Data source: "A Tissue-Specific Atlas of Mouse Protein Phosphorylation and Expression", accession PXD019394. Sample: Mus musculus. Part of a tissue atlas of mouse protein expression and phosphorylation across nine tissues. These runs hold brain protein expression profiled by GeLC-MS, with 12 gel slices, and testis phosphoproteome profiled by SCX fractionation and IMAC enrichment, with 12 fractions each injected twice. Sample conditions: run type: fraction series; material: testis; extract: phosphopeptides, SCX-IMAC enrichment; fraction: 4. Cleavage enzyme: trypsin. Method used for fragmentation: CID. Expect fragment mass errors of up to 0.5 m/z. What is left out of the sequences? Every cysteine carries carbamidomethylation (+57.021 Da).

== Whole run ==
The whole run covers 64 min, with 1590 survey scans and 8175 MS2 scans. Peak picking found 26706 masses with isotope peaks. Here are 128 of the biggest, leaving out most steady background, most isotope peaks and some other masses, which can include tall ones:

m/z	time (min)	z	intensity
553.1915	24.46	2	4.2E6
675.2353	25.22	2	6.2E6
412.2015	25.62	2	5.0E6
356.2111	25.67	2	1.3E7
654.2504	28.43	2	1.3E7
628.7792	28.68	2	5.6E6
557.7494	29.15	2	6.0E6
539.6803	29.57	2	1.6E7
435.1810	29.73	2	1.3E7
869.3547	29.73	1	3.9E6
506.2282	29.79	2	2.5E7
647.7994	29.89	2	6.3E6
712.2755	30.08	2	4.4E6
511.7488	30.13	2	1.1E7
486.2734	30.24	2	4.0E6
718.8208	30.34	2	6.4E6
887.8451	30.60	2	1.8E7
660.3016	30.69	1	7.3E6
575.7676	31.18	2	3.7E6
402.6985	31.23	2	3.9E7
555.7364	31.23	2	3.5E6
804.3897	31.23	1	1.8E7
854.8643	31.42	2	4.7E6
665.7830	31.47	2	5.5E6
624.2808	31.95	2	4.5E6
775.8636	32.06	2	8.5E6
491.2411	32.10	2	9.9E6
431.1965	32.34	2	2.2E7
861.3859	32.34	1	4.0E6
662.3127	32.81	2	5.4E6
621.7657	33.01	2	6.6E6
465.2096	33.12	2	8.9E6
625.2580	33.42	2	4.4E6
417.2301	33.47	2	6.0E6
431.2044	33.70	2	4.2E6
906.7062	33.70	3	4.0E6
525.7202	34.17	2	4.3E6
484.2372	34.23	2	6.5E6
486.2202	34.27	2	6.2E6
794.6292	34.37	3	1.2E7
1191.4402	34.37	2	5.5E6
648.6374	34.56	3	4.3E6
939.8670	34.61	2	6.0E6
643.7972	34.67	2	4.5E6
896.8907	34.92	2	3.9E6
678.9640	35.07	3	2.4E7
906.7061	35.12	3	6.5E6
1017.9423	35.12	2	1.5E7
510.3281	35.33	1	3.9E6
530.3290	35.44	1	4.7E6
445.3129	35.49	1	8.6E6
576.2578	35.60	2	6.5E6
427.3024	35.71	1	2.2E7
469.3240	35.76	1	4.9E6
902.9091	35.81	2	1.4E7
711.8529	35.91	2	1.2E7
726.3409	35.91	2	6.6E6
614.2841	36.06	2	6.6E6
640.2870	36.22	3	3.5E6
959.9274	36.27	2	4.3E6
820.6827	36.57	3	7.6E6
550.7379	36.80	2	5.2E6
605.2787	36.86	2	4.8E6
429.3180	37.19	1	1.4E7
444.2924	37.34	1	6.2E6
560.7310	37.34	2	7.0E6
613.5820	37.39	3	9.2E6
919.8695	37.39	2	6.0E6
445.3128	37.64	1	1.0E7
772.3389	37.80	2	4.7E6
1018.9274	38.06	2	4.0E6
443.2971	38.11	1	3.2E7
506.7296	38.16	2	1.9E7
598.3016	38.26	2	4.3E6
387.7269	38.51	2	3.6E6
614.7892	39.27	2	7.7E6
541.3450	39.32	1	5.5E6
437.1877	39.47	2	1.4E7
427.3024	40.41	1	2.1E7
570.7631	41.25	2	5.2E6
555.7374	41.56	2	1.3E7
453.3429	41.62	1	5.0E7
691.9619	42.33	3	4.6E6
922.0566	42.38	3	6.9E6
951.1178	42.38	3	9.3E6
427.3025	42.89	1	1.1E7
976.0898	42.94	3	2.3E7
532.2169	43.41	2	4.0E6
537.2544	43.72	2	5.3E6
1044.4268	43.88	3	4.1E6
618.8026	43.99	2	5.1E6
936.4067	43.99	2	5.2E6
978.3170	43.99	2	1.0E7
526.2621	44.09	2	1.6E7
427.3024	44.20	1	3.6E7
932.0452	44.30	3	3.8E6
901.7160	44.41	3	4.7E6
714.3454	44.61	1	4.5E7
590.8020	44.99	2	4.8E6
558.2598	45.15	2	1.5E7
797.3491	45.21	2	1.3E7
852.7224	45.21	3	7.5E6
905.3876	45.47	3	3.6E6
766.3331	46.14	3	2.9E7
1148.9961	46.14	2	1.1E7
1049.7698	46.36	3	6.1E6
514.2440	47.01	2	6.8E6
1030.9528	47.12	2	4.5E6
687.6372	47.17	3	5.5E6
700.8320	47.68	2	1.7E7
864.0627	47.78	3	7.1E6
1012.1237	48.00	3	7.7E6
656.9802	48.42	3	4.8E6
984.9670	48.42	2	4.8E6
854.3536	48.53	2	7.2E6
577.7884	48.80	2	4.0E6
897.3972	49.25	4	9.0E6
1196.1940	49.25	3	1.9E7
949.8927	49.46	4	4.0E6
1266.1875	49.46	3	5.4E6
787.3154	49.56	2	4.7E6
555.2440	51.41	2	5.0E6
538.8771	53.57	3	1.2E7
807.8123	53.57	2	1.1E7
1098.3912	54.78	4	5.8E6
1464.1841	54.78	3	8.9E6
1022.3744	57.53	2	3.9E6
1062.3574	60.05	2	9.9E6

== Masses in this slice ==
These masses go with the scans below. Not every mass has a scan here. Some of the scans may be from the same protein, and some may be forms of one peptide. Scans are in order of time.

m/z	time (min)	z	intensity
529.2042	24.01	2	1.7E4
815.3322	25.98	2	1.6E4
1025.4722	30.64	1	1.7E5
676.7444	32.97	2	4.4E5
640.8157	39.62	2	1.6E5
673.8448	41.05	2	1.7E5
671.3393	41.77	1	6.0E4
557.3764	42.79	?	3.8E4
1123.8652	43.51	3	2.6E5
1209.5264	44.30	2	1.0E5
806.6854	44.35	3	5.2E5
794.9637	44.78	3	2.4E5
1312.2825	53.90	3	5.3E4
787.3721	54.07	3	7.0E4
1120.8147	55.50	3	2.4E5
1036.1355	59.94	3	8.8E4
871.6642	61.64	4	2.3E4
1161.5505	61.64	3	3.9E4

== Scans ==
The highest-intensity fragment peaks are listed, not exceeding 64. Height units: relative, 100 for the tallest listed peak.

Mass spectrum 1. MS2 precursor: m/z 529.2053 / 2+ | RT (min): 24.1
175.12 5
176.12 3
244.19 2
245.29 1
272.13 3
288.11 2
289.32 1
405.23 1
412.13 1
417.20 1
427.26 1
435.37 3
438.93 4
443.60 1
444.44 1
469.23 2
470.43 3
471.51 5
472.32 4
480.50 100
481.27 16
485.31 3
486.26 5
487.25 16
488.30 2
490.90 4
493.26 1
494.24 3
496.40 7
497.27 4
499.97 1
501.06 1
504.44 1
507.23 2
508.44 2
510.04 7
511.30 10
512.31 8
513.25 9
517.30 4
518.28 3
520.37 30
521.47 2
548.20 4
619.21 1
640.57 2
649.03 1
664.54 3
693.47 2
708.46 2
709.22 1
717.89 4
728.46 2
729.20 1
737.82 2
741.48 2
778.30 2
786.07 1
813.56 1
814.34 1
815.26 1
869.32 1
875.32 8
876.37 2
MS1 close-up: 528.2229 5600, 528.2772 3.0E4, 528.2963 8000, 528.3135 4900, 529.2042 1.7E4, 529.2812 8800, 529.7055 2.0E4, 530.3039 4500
Best candidate: GMETEAS[Phospho]PR, 95%
From: Rho guanine nucleotide exchange factor TIAM1 (Tiam1, Q60610)
Matched peaks: 175.12 [y1], 272.13 [y2], 548.20 [b5], 480.50 [parent-H3PO4(2+)], 520.37 [parent-H2O(2+)]

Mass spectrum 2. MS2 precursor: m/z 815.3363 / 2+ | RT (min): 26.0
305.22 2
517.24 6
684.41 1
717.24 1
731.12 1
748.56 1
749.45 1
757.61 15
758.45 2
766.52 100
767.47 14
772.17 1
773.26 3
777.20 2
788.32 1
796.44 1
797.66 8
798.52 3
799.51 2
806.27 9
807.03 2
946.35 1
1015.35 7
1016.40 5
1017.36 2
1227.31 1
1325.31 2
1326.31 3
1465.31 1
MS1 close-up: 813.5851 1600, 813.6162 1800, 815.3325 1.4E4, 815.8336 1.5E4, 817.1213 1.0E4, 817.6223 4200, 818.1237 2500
Best candidate: [Acetyl]-MNTGRESQS[Phospho]PDSAK, 90%
From: Sorbin and SH3 domain containing 2 (Sorbs2, B2RXQ9)
Matched peaks: 305.22 [y3], 517.24 [y5], 946.35 [b8], 1325.31 [b11], 1015.35 [b9-H3PO4], 766.52 [parent-H3PO4(2+)], 806.27 [parent-H2O(2+)], 1016.40 [b9-H3PO4 M+1]

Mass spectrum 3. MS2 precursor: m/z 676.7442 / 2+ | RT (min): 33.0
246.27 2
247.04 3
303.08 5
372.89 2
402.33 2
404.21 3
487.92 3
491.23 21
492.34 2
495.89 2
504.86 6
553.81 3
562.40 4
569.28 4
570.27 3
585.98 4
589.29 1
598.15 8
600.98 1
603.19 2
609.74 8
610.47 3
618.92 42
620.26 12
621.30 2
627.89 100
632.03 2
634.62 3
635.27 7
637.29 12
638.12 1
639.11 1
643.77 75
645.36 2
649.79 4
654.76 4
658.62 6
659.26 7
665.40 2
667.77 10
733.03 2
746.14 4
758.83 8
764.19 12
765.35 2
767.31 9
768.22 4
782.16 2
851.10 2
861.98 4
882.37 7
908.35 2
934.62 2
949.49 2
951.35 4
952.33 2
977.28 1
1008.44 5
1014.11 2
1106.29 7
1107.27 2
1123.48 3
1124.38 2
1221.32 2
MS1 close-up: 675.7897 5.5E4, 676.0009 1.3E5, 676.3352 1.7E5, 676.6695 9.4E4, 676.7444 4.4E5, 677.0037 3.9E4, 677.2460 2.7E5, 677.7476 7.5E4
Best candidate: MDGS[Phospho]DFESTGAR, 99%
From: Inhibitor of growth protein 5 (Ing5, Q9D8Y8)
Matched peaks: 303.08 [y3], 404.21 [y4], 491.23 [y5], 620.26 [y6], 767.31 [y7], 882.37 [y8], 1106.29 [y10], 553.81 [y10(2+)], 247.04 [b2], 585.98 [b5], 733.03 [b6], 951.35 [y9-H3PO4], 1008.44 [y10-H3PO4], 1123.48 [y11-H3PO4], 635.27 [b6-H3PO4], 764.19 [b7-H3PO4], 627.89 [parent-H3PO4(2+)], 667.77 [parent-H2O(2+)], 492.34 [y5 M+1], 621.30 [y6 M+1], 765.35 [b7-H3PO4 M+1], 768.22 [y7 M+1], 1124.38 [y11-H3PO4 M+1]

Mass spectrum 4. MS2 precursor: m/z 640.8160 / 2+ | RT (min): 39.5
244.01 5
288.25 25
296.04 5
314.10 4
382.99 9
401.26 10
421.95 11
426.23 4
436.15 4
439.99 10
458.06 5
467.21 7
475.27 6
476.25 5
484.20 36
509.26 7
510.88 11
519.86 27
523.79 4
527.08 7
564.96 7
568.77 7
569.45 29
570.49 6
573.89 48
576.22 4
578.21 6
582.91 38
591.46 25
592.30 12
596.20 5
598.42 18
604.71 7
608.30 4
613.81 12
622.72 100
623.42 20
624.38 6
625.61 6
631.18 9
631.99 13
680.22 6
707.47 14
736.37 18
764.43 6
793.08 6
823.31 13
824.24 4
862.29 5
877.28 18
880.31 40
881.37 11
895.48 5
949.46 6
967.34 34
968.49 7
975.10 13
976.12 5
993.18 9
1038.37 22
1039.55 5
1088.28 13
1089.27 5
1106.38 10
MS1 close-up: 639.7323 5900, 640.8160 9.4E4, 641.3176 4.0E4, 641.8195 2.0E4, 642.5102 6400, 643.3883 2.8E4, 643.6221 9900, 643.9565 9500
Best candidate: ELASGSS[Phospho]PALLR, 90% / ELASGS[Phospho]SPALLR, 5%
The doubt is over which residue is modified.
From: Mitogen-activated protein kinase-binding protein 1 (Mapkbp1, Q6NS57)
Matched peaks (best match): 288.25 [y2], 569.45 [y5], 736.37 [y6], 823.31 [y7], 967.34 [y9], 484.20 [y9(2+)], 1038.37 [y10], 519.86 [y10(2+)], 576.22 [y11(2+)], 314.10 [b3], 458.06 [b5], 993.18 [b10], 1106.38 [b11], 949.46 [y9-H2O], 510.88 [y10-H2O(2+)], 296.04 [b3-H2O], 439.99 [b5-H2O], 895.48 [b10-H3PO4], 382.99 [b4-H2O or y3-H2O], 401.26 [y3 or b4], 880.31 [y8 or b9], 631.99 [parent-H2O(2+)], 570.49 [y5 M+1], 824.24 [y7 M+1], 968.49 [y9 M+1], 1039.55 [y10 M+1]

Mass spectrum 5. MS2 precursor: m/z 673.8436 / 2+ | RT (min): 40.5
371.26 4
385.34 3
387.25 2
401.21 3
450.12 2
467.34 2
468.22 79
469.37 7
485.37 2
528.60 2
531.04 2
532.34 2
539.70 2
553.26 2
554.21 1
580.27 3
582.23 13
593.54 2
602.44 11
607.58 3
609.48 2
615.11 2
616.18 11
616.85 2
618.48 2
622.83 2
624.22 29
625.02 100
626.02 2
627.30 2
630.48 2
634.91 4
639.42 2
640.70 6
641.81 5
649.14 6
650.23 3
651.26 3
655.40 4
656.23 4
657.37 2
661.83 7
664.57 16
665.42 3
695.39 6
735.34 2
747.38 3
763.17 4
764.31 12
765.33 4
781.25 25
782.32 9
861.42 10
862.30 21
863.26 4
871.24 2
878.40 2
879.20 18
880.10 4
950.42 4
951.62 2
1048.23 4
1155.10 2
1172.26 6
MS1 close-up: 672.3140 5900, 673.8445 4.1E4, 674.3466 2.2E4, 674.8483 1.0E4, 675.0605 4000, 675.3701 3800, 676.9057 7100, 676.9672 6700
Best candidate: LGQSVS[Phospho]LNPPVR, 65% / LGQS[Phospho]VSLNPPVR, 35%
The doubt is over which residue is modified.
From: GTP-binding protein REM 1 (Rem1, O35929)
Matched peaks (best match): 371.26 [y3], 468.22 [y4], 582.23 [y5], 695.39 [y6], 862.30 [y7], 879.20 [b8], 450.12 [y4-H2O], 764.31 [y7-H3PO4], 950.42 [y9-H3PO4], 554.21 [b6-H3PO4], 747.38 [b7-H2O], 781.25 [b8-H3PO4], 861.42 [b8-H2O], 878.40 [b9-H3PO4], 624.22 [a6], 625.02 [parent-H3PO4(2+)], 664.57 [parent-H2O(2+)], 469.37 [y4 M+1], 782.32 [b8-H3PO4 M+1], 880.10 [b8 M+1], 951.62 [y9-H3PO4 M+1]

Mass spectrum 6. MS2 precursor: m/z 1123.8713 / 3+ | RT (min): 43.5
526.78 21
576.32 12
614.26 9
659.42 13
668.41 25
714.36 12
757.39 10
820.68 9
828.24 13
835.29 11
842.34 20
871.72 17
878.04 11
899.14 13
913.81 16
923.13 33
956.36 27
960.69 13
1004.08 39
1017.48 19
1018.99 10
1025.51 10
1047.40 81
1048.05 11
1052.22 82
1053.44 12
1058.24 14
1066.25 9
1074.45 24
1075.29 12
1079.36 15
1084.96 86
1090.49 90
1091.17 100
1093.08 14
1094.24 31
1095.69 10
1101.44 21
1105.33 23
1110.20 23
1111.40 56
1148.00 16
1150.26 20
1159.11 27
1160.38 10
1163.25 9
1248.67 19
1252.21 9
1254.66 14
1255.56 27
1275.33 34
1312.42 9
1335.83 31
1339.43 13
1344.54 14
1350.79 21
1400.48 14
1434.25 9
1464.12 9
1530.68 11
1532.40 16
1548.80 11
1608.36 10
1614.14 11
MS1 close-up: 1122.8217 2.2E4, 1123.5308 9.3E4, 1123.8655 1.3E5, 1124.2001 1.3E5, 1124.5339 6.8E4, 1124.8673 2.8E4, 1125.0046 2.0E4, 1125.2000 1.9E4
Best candidate: AQSTNQTQTDSLSPS[Phospho]PNPVSPVPLNNPTSGPR isolated at M+1, 80% / AQSTNQTQTDSLS[Phospho]PSPNPVSPVPLNNPTSGPR isolated at M+1, 5%
The doubt is over which residue is modified.
From: Protein boule-like (Boll, Q924M5)
Matched peaks (best match): 614.26 [y6], 842.34 [y8], 526.78 [y10(2+)], 576.32 [y11(2+)], 1248.67 [y12], 1335.83 [y13], 668.41 [y13(2+)], 1004.08 [y19(2+)], 1047.40 [y20(2+)], 1148.00 [y22(2+)], 1434.25 [y27(2+)], 1275.33 [b12], 1017.48 [b19(2+)], 1159.11 [b22(2+)], 1344.54 [b13-H2O], 1110.20 [b22-H3PO4(2+)], 1548.80 [b31-H3PO4(2+)], 1052.22 [y10 or b20-H2O(2+)], 1091.17 [parent-H3PO4(3+)]

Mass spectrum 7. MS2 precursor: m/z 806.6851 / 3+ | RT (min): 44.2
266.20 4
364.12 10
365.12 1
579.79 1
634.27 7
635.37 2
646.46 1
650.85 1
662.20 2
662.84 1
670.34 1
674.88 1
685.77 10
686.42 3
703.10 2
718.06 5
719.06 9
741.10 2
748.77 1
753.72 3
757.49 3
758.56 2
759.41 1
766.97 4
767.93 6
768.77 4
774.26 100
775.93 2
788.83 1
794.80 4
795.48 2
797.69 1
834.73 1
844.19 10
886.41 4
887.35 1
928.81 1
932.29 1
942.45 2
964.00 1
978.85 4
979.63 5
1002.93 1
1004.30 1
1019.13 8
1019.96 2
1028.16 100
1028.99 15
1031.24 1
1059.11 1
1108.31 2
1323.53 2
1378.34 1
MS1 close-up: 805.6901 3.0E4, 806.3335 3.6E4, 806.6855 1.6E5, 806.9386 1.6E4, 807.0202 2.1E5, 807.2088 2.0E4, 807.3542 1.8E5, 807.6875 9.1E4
Best candidate: S[Phospho]PVPGQSGLHSEFEAT[Phospho]PGYIGK, 98%
From: Isoform 2 of Telomere repeats-binding bouquet formation protein 1 (Terb1, Q8C0V1-2)
Matched peaks: 634.27 [y6], 1028.16 [y19(2+)], 685.77 [y19(3+)], 719.06 [y20(3+)], 364.12 [b3], 766.97 [b14(2+)], 1108.31 [b20(2+)], 978.85 [y19-H3PO4(2+)], 1019.13 [y19-H2O(2+)], 266.20 [b3-H3PO4], 718.06 [b14-H3PO4(2+)], 753.72 [b15-H3PO4(2+)], 844.19 [b16-H3PO4(2+)], 774.26 [parent-H3PO4(3+)], 365.12 [b3 M+1]

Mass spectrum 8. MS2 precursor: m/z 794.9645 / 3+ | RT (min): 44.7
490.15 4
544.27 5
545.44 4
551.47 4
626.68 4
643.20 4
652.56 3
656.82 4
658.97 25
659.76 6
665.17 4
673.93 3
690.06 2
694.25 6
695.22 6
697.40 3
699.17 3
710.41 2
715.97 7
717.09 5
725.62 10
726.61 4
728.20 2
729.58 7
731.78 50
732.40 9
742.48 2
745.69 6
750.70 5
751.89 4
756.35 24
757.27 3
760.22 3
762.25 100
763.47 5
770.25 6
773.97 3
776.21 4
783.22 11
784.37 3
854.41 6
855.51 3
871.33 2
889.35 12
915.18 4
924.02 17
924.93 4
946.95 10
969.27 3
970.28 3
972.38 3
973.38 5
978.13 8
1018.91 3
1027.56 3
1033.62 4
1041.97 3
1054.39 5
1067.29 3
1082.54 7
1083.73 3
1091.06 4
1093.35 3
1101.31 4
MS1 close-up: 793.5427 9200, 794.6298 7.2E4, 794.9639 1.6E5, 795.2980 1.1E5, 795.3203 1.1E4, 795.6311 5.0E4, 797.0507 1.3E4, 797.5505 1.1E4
Best candidate: LSECS[Phospho]QS[Phospho]PTMEAIEDMHEK isolated at M+1, 65% / LSECSQS[Phospho]PT[Phospho]MEAIEDMHEK isolated at M+1, 10%
The doubt is over which residue is modified.
From: Predicted gene 10058 (Gm14632, Q62478), if the peptide is right
Matched peaks (best match): 544.27 [y4], 972.38 [y8], 946.95 [y15(2+)], 490.15 [b4], 732.40 [b12-H2O(2+)], 762.25 [parent-H3PO4(3+)]

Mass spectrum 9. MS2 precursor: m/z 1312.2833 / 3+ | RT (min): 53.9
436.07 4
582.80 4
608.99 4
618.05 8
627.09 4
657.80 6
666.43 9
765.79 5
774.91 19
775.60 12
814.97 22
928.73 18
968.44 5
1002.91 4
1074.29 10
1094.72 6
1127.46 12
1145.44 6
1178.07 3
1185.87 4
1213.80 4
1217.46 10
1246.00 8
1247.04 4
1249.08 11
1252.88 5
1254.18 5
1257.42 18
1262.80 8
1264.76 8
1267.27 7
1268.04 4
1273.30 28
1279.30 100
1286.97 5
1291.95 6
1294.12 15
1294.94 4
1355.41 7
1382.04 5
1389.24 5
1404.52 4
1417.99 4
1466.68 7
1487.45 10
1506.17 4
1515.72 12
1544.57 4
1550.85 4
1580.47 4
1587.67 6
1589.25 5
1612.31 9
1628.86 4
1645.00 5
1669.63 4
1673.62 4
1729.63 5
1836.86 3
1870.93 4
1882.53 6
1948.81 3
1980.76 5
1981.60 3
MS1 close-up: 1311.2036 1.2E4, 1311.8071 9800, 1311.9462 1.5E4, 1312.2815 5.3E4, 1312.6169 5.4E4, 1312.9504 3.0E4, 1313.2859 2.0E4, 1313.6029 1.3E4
Best candidate: GLLSQNGSFGPS[Phospho]PVSGGECSPPLPAEPPGRPLS[Phospho]ATLSR isolated at M+1, 50% / GLLSQNGSFGPS[Phospho]PVSGGECSPPLPAEPPGRPLSAT[Phospho]LSR isolated at M+1, 15% / GLLSQNGSFGPS[Phospho]PVSGGECSPPLPAEPPGRPLSATLS[Phospho]R isolated at M+1, 10% / GLLSQNGSFGPSPVSGGECS[Phospho]PPLPAEPPGRPLS[Phospho]ATLSR isolated at M+1, 5%
The doubt is over which residue is modified.
From: Transport and Golgi organization protein 1 homolog (Mia3, Q8BI84), if the peptide is right
Matched peaks (best match): 618.05 [y11(2+)], 666.43 [y12(2+)], 1628.86 [y15], 814.97 [y15(2+)], 1213.80 [y23(2+)], 1257.42 [y24(2+)], 1355.41 [y26(2+)], 1487.45 [y28(2+)], 1515.72 [y29(2+)], 1589.25 [y30(2+)], 1882.53 [y36(2+)], 1836.86 [b36(2+)], 1466.68 [y29-H3PO4(2+)], 1612.31 [y32-H3PO4(2+)], 1669.63 [y33-H3PO4(2+)], 1127.46 [b12-H3PO4], 1980.76 [b20-H2O], 1217.46 [y11-NH3 or y35(3+)], 1279.30 [parent-H3PO4(3+)], 1981.60 [b20-H2O M+1]

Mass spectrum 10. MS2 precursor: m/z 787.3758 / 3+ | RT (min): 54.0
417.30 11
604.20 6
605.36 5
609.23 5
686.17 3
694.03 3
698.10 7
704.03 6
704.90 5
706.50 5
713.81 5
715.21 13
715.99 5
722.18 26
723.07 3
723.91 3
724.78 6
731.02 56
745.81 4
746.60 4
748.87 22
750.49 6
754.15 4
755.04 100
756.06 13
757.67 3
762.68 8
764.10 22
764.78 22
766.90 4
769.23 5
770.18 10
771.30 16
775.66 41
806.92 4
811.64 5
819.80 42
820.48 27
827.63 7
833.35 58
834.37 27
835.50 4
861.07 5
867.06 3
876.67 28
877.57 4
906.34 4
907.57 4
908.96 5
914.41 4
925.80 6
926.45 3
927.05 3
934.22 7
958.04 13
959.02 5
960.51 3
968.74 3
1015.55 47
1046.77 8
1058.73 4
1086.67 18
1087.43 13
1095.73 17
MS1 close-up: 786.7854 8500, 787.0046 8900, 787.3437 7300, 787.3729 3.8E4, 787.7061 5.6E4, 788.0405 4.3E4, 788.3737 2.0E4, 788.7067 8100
Best candidate: GICDYLPS[Phospho]PNKTTPLLS[Phospho]PVK, 85%
From: Ankyrin repeat and LEM domain-containing protein 2 (Ankle2, Q6P1H6)
Matched peaks: 833.35 [y7], 417.30 [y7(2+)], 771.30 [y13(2+)], 819.80 [y14(2+)], 876.67 [y15(2+)], 958.04 [y16(2+)], 1015.55 [y17(2+)], 1095.73 [y18(2+)], 731.02 [y18(3+)], 609.23 [b5], 722.18 [b6], 713.81 [b12(2+)], 764.78 [b13(2+)], 908.96 [y16-H3PO4(2+)], 1046.77 [y18-H3PO4(2+)], 1086.67 [y18-H2O(2+)], 715.21 [b13-H3PO4(2+)], 960.51 [b17-H3PO4(2+)], 1058.73 [b19-H3PO4(2+)], 755.04 [parent-H3PO4(3+)], 723.07 [b6 M+1], 834.37 [y7 M+1]

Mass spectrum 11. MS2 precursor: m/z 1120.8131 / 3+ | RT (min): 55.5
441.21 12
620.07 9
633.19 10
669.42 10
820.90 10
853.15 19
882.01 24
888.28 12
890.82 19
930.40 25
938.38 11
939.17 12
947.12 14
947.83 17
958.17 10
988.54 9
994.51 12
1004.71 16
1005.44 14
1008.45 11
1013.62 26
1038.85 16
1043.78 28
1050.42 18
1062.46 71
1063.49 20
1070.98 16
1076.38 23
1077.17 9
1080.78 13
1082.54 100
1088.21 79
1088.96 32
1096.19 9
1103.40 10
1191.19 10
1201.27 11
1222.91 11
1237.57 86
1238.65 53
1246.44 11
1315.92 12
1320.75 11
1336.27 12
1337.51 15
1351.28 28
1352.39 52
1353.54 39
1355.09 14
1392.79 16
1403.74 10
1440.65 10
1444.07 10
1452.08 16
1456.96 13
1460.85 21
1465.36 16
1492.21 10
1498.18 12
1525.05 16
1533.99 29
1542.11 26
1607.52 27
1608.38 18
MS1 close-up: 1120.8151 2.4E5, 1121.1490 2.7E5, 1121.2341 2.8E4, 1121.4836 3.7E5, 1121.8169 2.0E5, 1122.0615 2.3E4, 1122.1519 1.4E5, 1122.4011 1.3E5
Best candidate: LHS[Phospho]LSISS[Phospho]DTTADSFSSLNPEEQEALYMK, 10% / LHSLS[Phospho]ISS[Phospho]DTTADSFSSLNPEEQEALYMK, 10% / LHS[Phospho]LSIS[Phospho]SDTTADSFSSLNPEEQEALYMK, 5% / LHSLS[Phospho]IS[Phospho]SDTTADSFSSLNPEEQEALYMK, 5%
The doubt is over which residue is modified.
From: Oxysterol-binding protein (Osbpl7, A2A716), if the peptide is right
Matched peaks (best match): 882.01 [y7], 1237.57 [y10], 1351.28 [y11], 994.51 [y17(2+)], 1080.78 [y19(2+)], 1201.27 [b10], 1005.44 [b18(2+)], 1062.46 [b19(2+)], 1403.74 [b25(2+)], 1460.85 [b26(2+)], 1542.11 [b27(2+)], 1607.52 [b28(2+)], 1222.91 [y22-H3PO4(2+)], 633.19 [b6-H3PO4], 1088.21 [parent-H3PO4(3+)], 1238.65 [y10 M+1]

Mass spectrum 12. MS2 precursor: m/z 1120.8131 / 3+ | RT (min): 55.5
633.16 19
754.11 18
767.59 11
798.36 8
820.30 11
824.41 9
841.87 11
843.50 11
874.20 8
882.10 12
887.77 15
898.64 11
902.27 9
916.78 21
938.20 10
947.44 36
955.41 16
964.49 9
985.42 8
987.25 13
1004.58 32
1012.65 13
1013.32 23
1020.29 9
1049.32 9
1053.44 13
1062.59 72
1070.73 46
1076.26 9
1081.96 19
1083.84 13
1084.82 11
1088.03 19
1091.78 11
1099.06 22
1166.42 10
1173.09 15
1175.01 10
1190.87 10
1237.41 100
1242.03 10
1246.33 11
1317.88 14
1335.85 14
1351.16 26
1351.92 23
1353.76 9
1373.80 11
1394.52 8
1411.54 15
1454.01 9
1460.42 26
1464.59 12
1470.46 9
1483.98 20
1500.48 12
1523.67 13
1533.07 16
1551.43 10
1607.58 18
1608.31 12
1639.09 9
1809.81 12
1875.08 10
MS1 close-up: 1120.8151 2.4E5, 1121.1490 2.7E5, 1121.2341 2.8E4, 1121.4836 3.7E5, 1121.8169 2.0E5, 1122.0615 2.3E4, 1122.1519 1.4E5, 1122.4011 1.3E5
Best candidate: LHSLS[Phospho]ISSDTTADS[Phospho]FSSLNPEEQEALYMK, 10% / LHSLSIS[Phospho]SDTTADS[Phospho]FSSLNPEEQEALYMK, 10% / LHS[Phospho]LSISSDTTADS[Phospho]FSSLNPEEQEALYMK, 10% / LHSLSISS[Phospho]DTTADS[Phospho]FSSLNPEEQEALYMK, 5%
The doubt is over which residue is modified.
From: Oxysterol-binding protein (Osbpl7, A2A716), if the peptide is right
Matched peaks (best match): 754.11 [y6], 882.10 [y7], 1237.41 [y10], 1464.59 [y12], 1551.43 [y13], 1020.29 [b9], 1062.59 [b19(2+)], 1460.42 [b26(2+)], 1607.58 [b28(2+)], 985.42 [y17-H3PO4(2+)], 633.16 [b6-H3PO4], 1013.32 [b19-H3PO4(2+)], 1053.44 [b19-H2O(2+)], 1166.42 [b21-H2O(2+)], 1190.87 [b22-H3PO4(2+)], 1411.54 [b26-H3PO4(2+)], 1533.07 [b27-H2O(2+)], 1088.03 [parent-H3PO4(3+)]

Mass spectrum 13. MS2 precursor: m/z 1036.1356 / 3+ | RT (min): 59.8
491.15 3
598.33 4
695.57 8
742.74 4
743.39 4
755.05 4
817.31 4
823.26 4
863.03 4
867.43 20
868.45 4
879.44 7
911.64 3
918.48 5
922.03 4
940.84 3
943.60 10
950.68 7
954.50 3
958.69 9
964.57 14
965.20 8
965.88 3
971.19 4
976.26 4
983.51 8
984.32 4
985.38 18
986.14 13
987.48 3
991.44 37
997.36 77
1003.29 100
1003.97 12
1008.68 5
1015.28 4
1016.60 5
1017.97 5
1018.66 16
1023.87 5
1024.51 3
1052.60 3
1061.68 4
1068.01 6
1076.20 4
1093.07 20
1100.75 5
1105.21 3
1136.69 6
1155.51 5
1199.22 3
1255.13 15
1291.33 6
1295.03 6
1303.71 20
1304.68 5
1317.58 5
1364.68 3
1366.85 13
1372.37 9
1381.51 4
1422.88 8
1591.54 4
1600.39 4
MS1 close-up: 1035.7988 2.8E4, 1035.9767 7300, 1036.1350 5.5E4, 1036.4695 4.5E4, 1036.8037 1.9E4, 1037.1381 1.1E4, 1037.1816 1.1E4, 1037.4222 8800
Best candidate: TGSSS[Phospho]PPGGLSKPGSQLDSMLGS[Phospho]LQSDLNK isolated at M+1, 25% / TGSSS[Phospho]PPGGLSKPGSQLDS[Phospho]MLGSLQSDLNK isolated at M+1, 15% / TGSSS[Phospho]PPGGLSKPGSQLDSMLGSLQS[Phospho]DLNK isolated at M+1, 15% / TGSS[Phospho]SPPGGLSKPGSQLDSMLGS[Phospho]LQSDLNK isolated at M+1, 10%
The doubt is over which residue is modified.
From: Paxillin (Pxn, Q8VI36), if the peptide is right
Matched peaks (best match): 817.31 [y7], 1372.37 [y12], 985.38 [y18(2+)], 1093.07 [y20(2+)], 1255.13 [y24(2+)], 1303.71 [y25(2+)], 983.51 [y28(3+)], 867.43 [b18(2+)], 1061.68 [b22(2+)], 1366.85 [b27(2+)], 943.60 [y9-H3PO4], 695.57 [y13-H3PO4(2+)], 1100.75 [y21-H3PO4(2+)], 823.26 [b10-H3PO4], 1317.58 [b27-H3PO4(2+)], 1003.29 [parent-H3PO4(3+)]

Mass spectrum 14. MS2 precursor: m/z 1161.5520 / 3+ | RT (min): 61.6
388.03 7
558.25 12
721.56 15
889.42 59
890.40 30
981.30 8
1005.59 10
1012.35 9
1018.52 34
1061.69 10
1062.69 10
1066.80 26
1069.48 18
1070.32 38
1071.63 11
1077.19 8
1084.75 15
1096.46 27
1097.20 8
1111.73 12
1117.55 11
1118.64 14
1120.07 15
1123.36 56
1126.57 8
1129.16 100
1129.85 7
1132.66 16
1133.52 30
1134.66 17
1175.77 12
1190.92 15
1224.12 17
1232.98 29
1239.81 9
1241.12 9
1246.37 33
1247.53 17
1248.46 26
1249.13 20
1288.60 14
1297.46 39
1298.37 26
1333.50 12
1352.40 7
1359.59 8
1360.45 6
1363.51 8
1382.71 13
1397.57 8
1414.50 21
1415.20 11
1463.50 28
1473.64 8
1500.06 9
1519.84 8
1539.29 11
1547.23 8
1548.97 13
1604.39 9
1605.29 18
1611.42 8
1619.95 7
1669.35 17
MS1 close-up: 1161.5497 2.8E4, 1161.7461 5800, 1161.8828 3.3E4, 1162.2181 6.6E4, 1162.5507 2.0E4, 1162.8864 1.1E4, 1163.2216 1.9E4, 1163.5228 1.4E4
Best candidate: T[Phospho]LLVNCQNKSLSQS[Phospho]FENLLDEPAYGLIQK, 35% / T[Phospho]LLVNCQNKSLS[Phospho]QSFENLLDEPAYGLIQK, 25% / T[Phospho]LLVNCQNKS[Phospho]LSQSFENLLDEPAYGLIQK, 15% / TLLVNCQNKS[Phospho]LSQS[Phospho]FENLLDEPAYGLIQK, 10%
The doubt is over which residue is modified.
From: TBC1 domain family member 15 (Tbc1d15, Q9CXF4)
Matched peaks (best match): 388.03 [y3], 558.25 [y5], 721.56 [y6], 889.42 [y8], 1018.52 [y9], 1133.52 [y10], 1246.37 [y11], 1359.59 [y12], 1473.64 [y13], 1066.80 [y18(2+)], 1123.36 [y19(2+)], 1005.59 [b16(2+)], 1175.77 [b19(2+)], 1232.98 [b20(2+)], 1297.46 [b21(2+)], 1463.50 [b24(2+)], 1117.55 [y20-H3PO4(2+)], 1382.71 [y24-H3PO4(2+)], 1333.50 [b11-H2O], 1070.32 [b18-H3PO4(2+)], 1126.57 [b19-H3PO4(2+)], 1224.12 [b20-H2O(2+)], 1248.46 [b21-H3PO4(2+)], 1288.60 [b21-H2O(2+)], 1414.50 [b24-H3PO4(2+)], 1539.29 [b26-H2O(2+)], 1619.95 [b28-H3PO4(2+)], 1129.16 [parent-H3PO4(3+)], 890.40 [y8 M+1], 1134.66 [y10 M+1], 1247.53 [y11 M+1], 1360.45 [y12 M+1]

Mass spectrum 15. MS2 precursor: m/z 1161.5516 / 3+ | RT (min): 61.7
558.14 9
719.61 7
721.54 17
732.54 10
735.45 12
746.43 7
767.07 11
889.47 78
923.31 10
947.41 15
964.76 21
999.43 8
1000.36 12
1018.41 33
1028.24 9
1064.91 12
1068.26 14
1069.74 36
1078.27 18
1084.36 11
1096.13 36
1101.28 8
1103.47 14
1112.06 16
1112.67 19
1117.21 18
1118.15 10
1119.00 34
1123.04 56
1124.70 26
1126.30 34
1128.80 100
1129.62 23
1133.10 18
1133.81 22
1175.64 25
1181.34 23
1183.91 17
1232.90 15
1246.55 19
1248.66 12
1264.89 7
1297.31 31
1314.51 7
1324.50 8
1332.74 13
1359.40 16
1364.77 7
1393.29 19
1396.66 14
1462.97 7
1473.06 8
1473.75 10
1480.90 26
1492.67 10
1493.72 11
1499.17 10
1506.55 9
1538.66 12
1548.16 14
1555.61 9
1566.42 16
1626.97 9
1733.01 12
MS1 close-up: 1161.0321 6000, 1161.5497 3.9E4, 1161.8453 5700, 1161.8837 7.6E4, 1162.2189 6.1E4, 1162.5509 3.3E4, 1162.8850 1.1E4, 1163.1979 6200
Best candidate: T[Phospho]LLVNCQNKSLSQS[Phospho]FENLLDEPAYGLIQK, 30% / T[Phospho]LLVNCQNKSLS[Phospho]QSFENLLDEPAYGLIQK, 15% / TLLVNCQNKS[Phospho]LSQS[Phospho]FENLLDEPAYGLIQK, 15% / T[Phospho]LLVNCQNKS[Phospho]LSQSFENLLDEPAYGLIQK, 10%
The doubt is over which residue is modified.
From: TBC1 domain family member 15 (Tbc1d15, Q9CXF4), if the peptide is right
Matched peaks (best match): 558.14 [y5], 721.54 [y6], 889.47 [y8], 1018.41 [y9], 1246.55 [y11], 1473.75 [y13], 1123.04 [y19(2+)], 1101.28 [y28(3+)], 719.61 [b12(2+)], 1119.00 [b18(2+)], 1175.64 [b19(2+)], 1232.90 [b20(2+)], 1462.97 [b24(2+)], 1548.16 [b26(2+)], 1069.74 [b18-H3PO4(2+)], 1126.30 [b19-H3PO4(2+)], 1183.91 [b20-H3PO4(2+)], 1248.66 [b21-H3PO4(2+)], 1332.74 [b23-H3PO4(2+)], 1499.17 [b26-H3PO4(2+)], 1555.61 [b27-H3PO4(2+)], 1297.31 [b22-H3PO4(2+) or b21(2+)], 1538.66 [y26(2+) or a13], 1128.80 [parent-H3PO4(3+)]

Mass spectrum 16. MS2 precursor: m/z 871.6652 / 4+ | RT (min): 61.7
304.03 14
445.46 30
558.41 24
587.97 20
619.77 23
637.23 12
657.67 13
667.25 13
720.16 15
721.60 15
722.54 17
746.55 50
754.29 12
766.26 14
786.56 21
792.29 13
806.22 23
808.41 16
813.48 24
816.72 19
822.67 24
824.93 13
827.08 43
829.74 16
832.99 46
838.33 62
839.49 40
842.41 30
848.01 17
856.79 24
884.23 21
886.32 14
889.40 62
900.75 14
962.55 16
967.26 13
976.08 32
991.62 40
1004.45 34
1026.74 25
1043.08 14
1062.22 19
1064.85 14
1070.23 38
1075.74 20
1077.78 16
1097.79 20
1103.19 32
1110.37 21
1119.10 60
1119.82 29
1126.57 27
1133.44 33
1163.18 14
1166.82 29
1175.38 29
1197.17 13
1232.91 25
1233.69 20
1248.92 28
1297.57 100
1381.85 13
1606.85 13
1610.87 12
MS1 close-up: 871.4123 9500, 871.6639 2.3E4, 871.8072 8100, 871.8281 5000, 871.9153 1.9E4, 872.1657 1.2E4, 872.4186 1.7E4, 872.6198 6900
Best candidate: TLLVNCQNKS[Phospho]LSQS[Phospho]FENLLDEPAYGLIQK isolated at M+1, 25% / TLLVNCQNKS[Phospho]LS[Phospho]QSFENLLDEPAYGLIQK isolated at M+1, 15% / TLLVNCQNKSLS[Phospho]QS[Phospho]FENLLDEPAYGLIQK isolated at M+1, 15% / T[Phospho]LLVNCQNKSLSQS[Phospho]FENLLDEPAYGLIQK isolated at M+1, 15%
The doubt is over which residue is modified.
From: TBC1 domain family member 15 (Tbc1d15, Q9CXF4), if the peptide is right
Matched peaks (best match): 558.41 [y5], 792.29 [y7], 889.40 [y8], 445.46 [y8(2+)], 1133.44 [y10], 619.77 [b10(2+)], 1062.22 [b17(2+)], 1119.10 [b18(2+)], 1175.38 [b19(2+)], 1232.91 [b20(2+)], 1297.57 [b21(2+)], 1381.85 [b23(2+)], 1070.23 [b18-H3PO4(2+)], 1126.57 [b19-H3PO4(2+)]

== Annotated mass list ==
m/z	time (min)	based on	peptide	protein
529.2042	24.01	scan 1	GMETEAS[Phospho]PR	Tiam1
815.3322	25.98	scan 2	[Acetyl]-MNTGRESQS[Phospho]PDSAK	Sorbs2
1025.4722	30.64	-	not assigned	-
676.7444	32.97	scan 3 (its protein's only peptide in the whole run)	MDGS[Phospho]DFESTGAR	Ing5 (rests on one peptide)
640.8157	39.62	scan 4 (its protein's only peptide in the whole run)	ELASGSS[Phospho]PALLR (site uncertain)	Mapkbp1 (rests on one peptide)
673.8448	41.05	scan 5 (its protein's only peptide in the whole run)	LGQSVS[Phospho]LNPPVR (site uncertain)	Rem1 (rests on one peptide)
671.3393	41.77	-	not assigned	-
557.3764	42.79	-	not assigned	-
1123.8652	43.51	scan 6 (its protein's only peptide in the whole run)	AQSTNQTQTDSLSPS[Phospho]PNPVSPVPLNNPTSGPR isolated at M+1 (site uncertain)	Boll (rests on one peptide)
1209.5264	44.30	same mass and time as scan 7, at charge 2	S[Phospho]PVPGQSGLHSEFEAT[Phospho]PGYIGK	Terb1
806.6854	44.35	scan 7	S[Phospho]PVPGQSGLHSEFEAT[Phospho]PGYIGK	Terb1
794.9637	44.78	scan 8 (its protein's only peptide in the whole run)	LSECS[Phospho]QS[Phospho]PTMEAIEDMHEK isolated at M+1 (uncertain)	Predicted gene 10058 (Q62478), if the peptide is right (rests on one peptide)
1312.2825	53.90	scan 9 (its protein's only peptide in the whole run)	GLLSQNGSFGPS[Phospho]PVSGGECSPPLPAEPPGRPLS[Phospho]ATLSR isolated at M+1 (only a guess)	Mia3, if the peptide is right (rests on one peptide)
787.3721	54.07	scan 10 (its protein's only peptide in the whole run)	GICDYLPS[Phospho]PNKTTPLLS[Phospho]PVK	Ankle2 (rests on one peptide)
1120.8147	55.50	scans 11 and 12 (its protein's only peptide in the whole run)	LHS[Phospho]LSISS[Phospho]DTTADSFSSLNPEEQEALYMK (only a guess)	Osbpl7, if the peptide is right (rests on one peptide)
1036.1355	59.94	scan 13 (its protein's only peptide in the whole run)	TGSSS[Phospho]PPGGLSKPGSQLDSMLGS[Phospho]LQSDLNK isolated at M+1 (only a guess)	Pxn, if the peptide is right (rests on one peptide)
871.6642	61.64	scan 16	TLLVNCQNKS[Phospho]LSQS[Phospho]FENLLDEPAYGLIQK isolated at M+1 (only a guess)	Tbc1d15, if the peptide is right
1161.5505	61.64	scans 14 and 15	T[Phospho]LLVNCQNKSLSQS[Phospho]FENLLDEPAYGLIQK (site uncertain)	Tbc1d15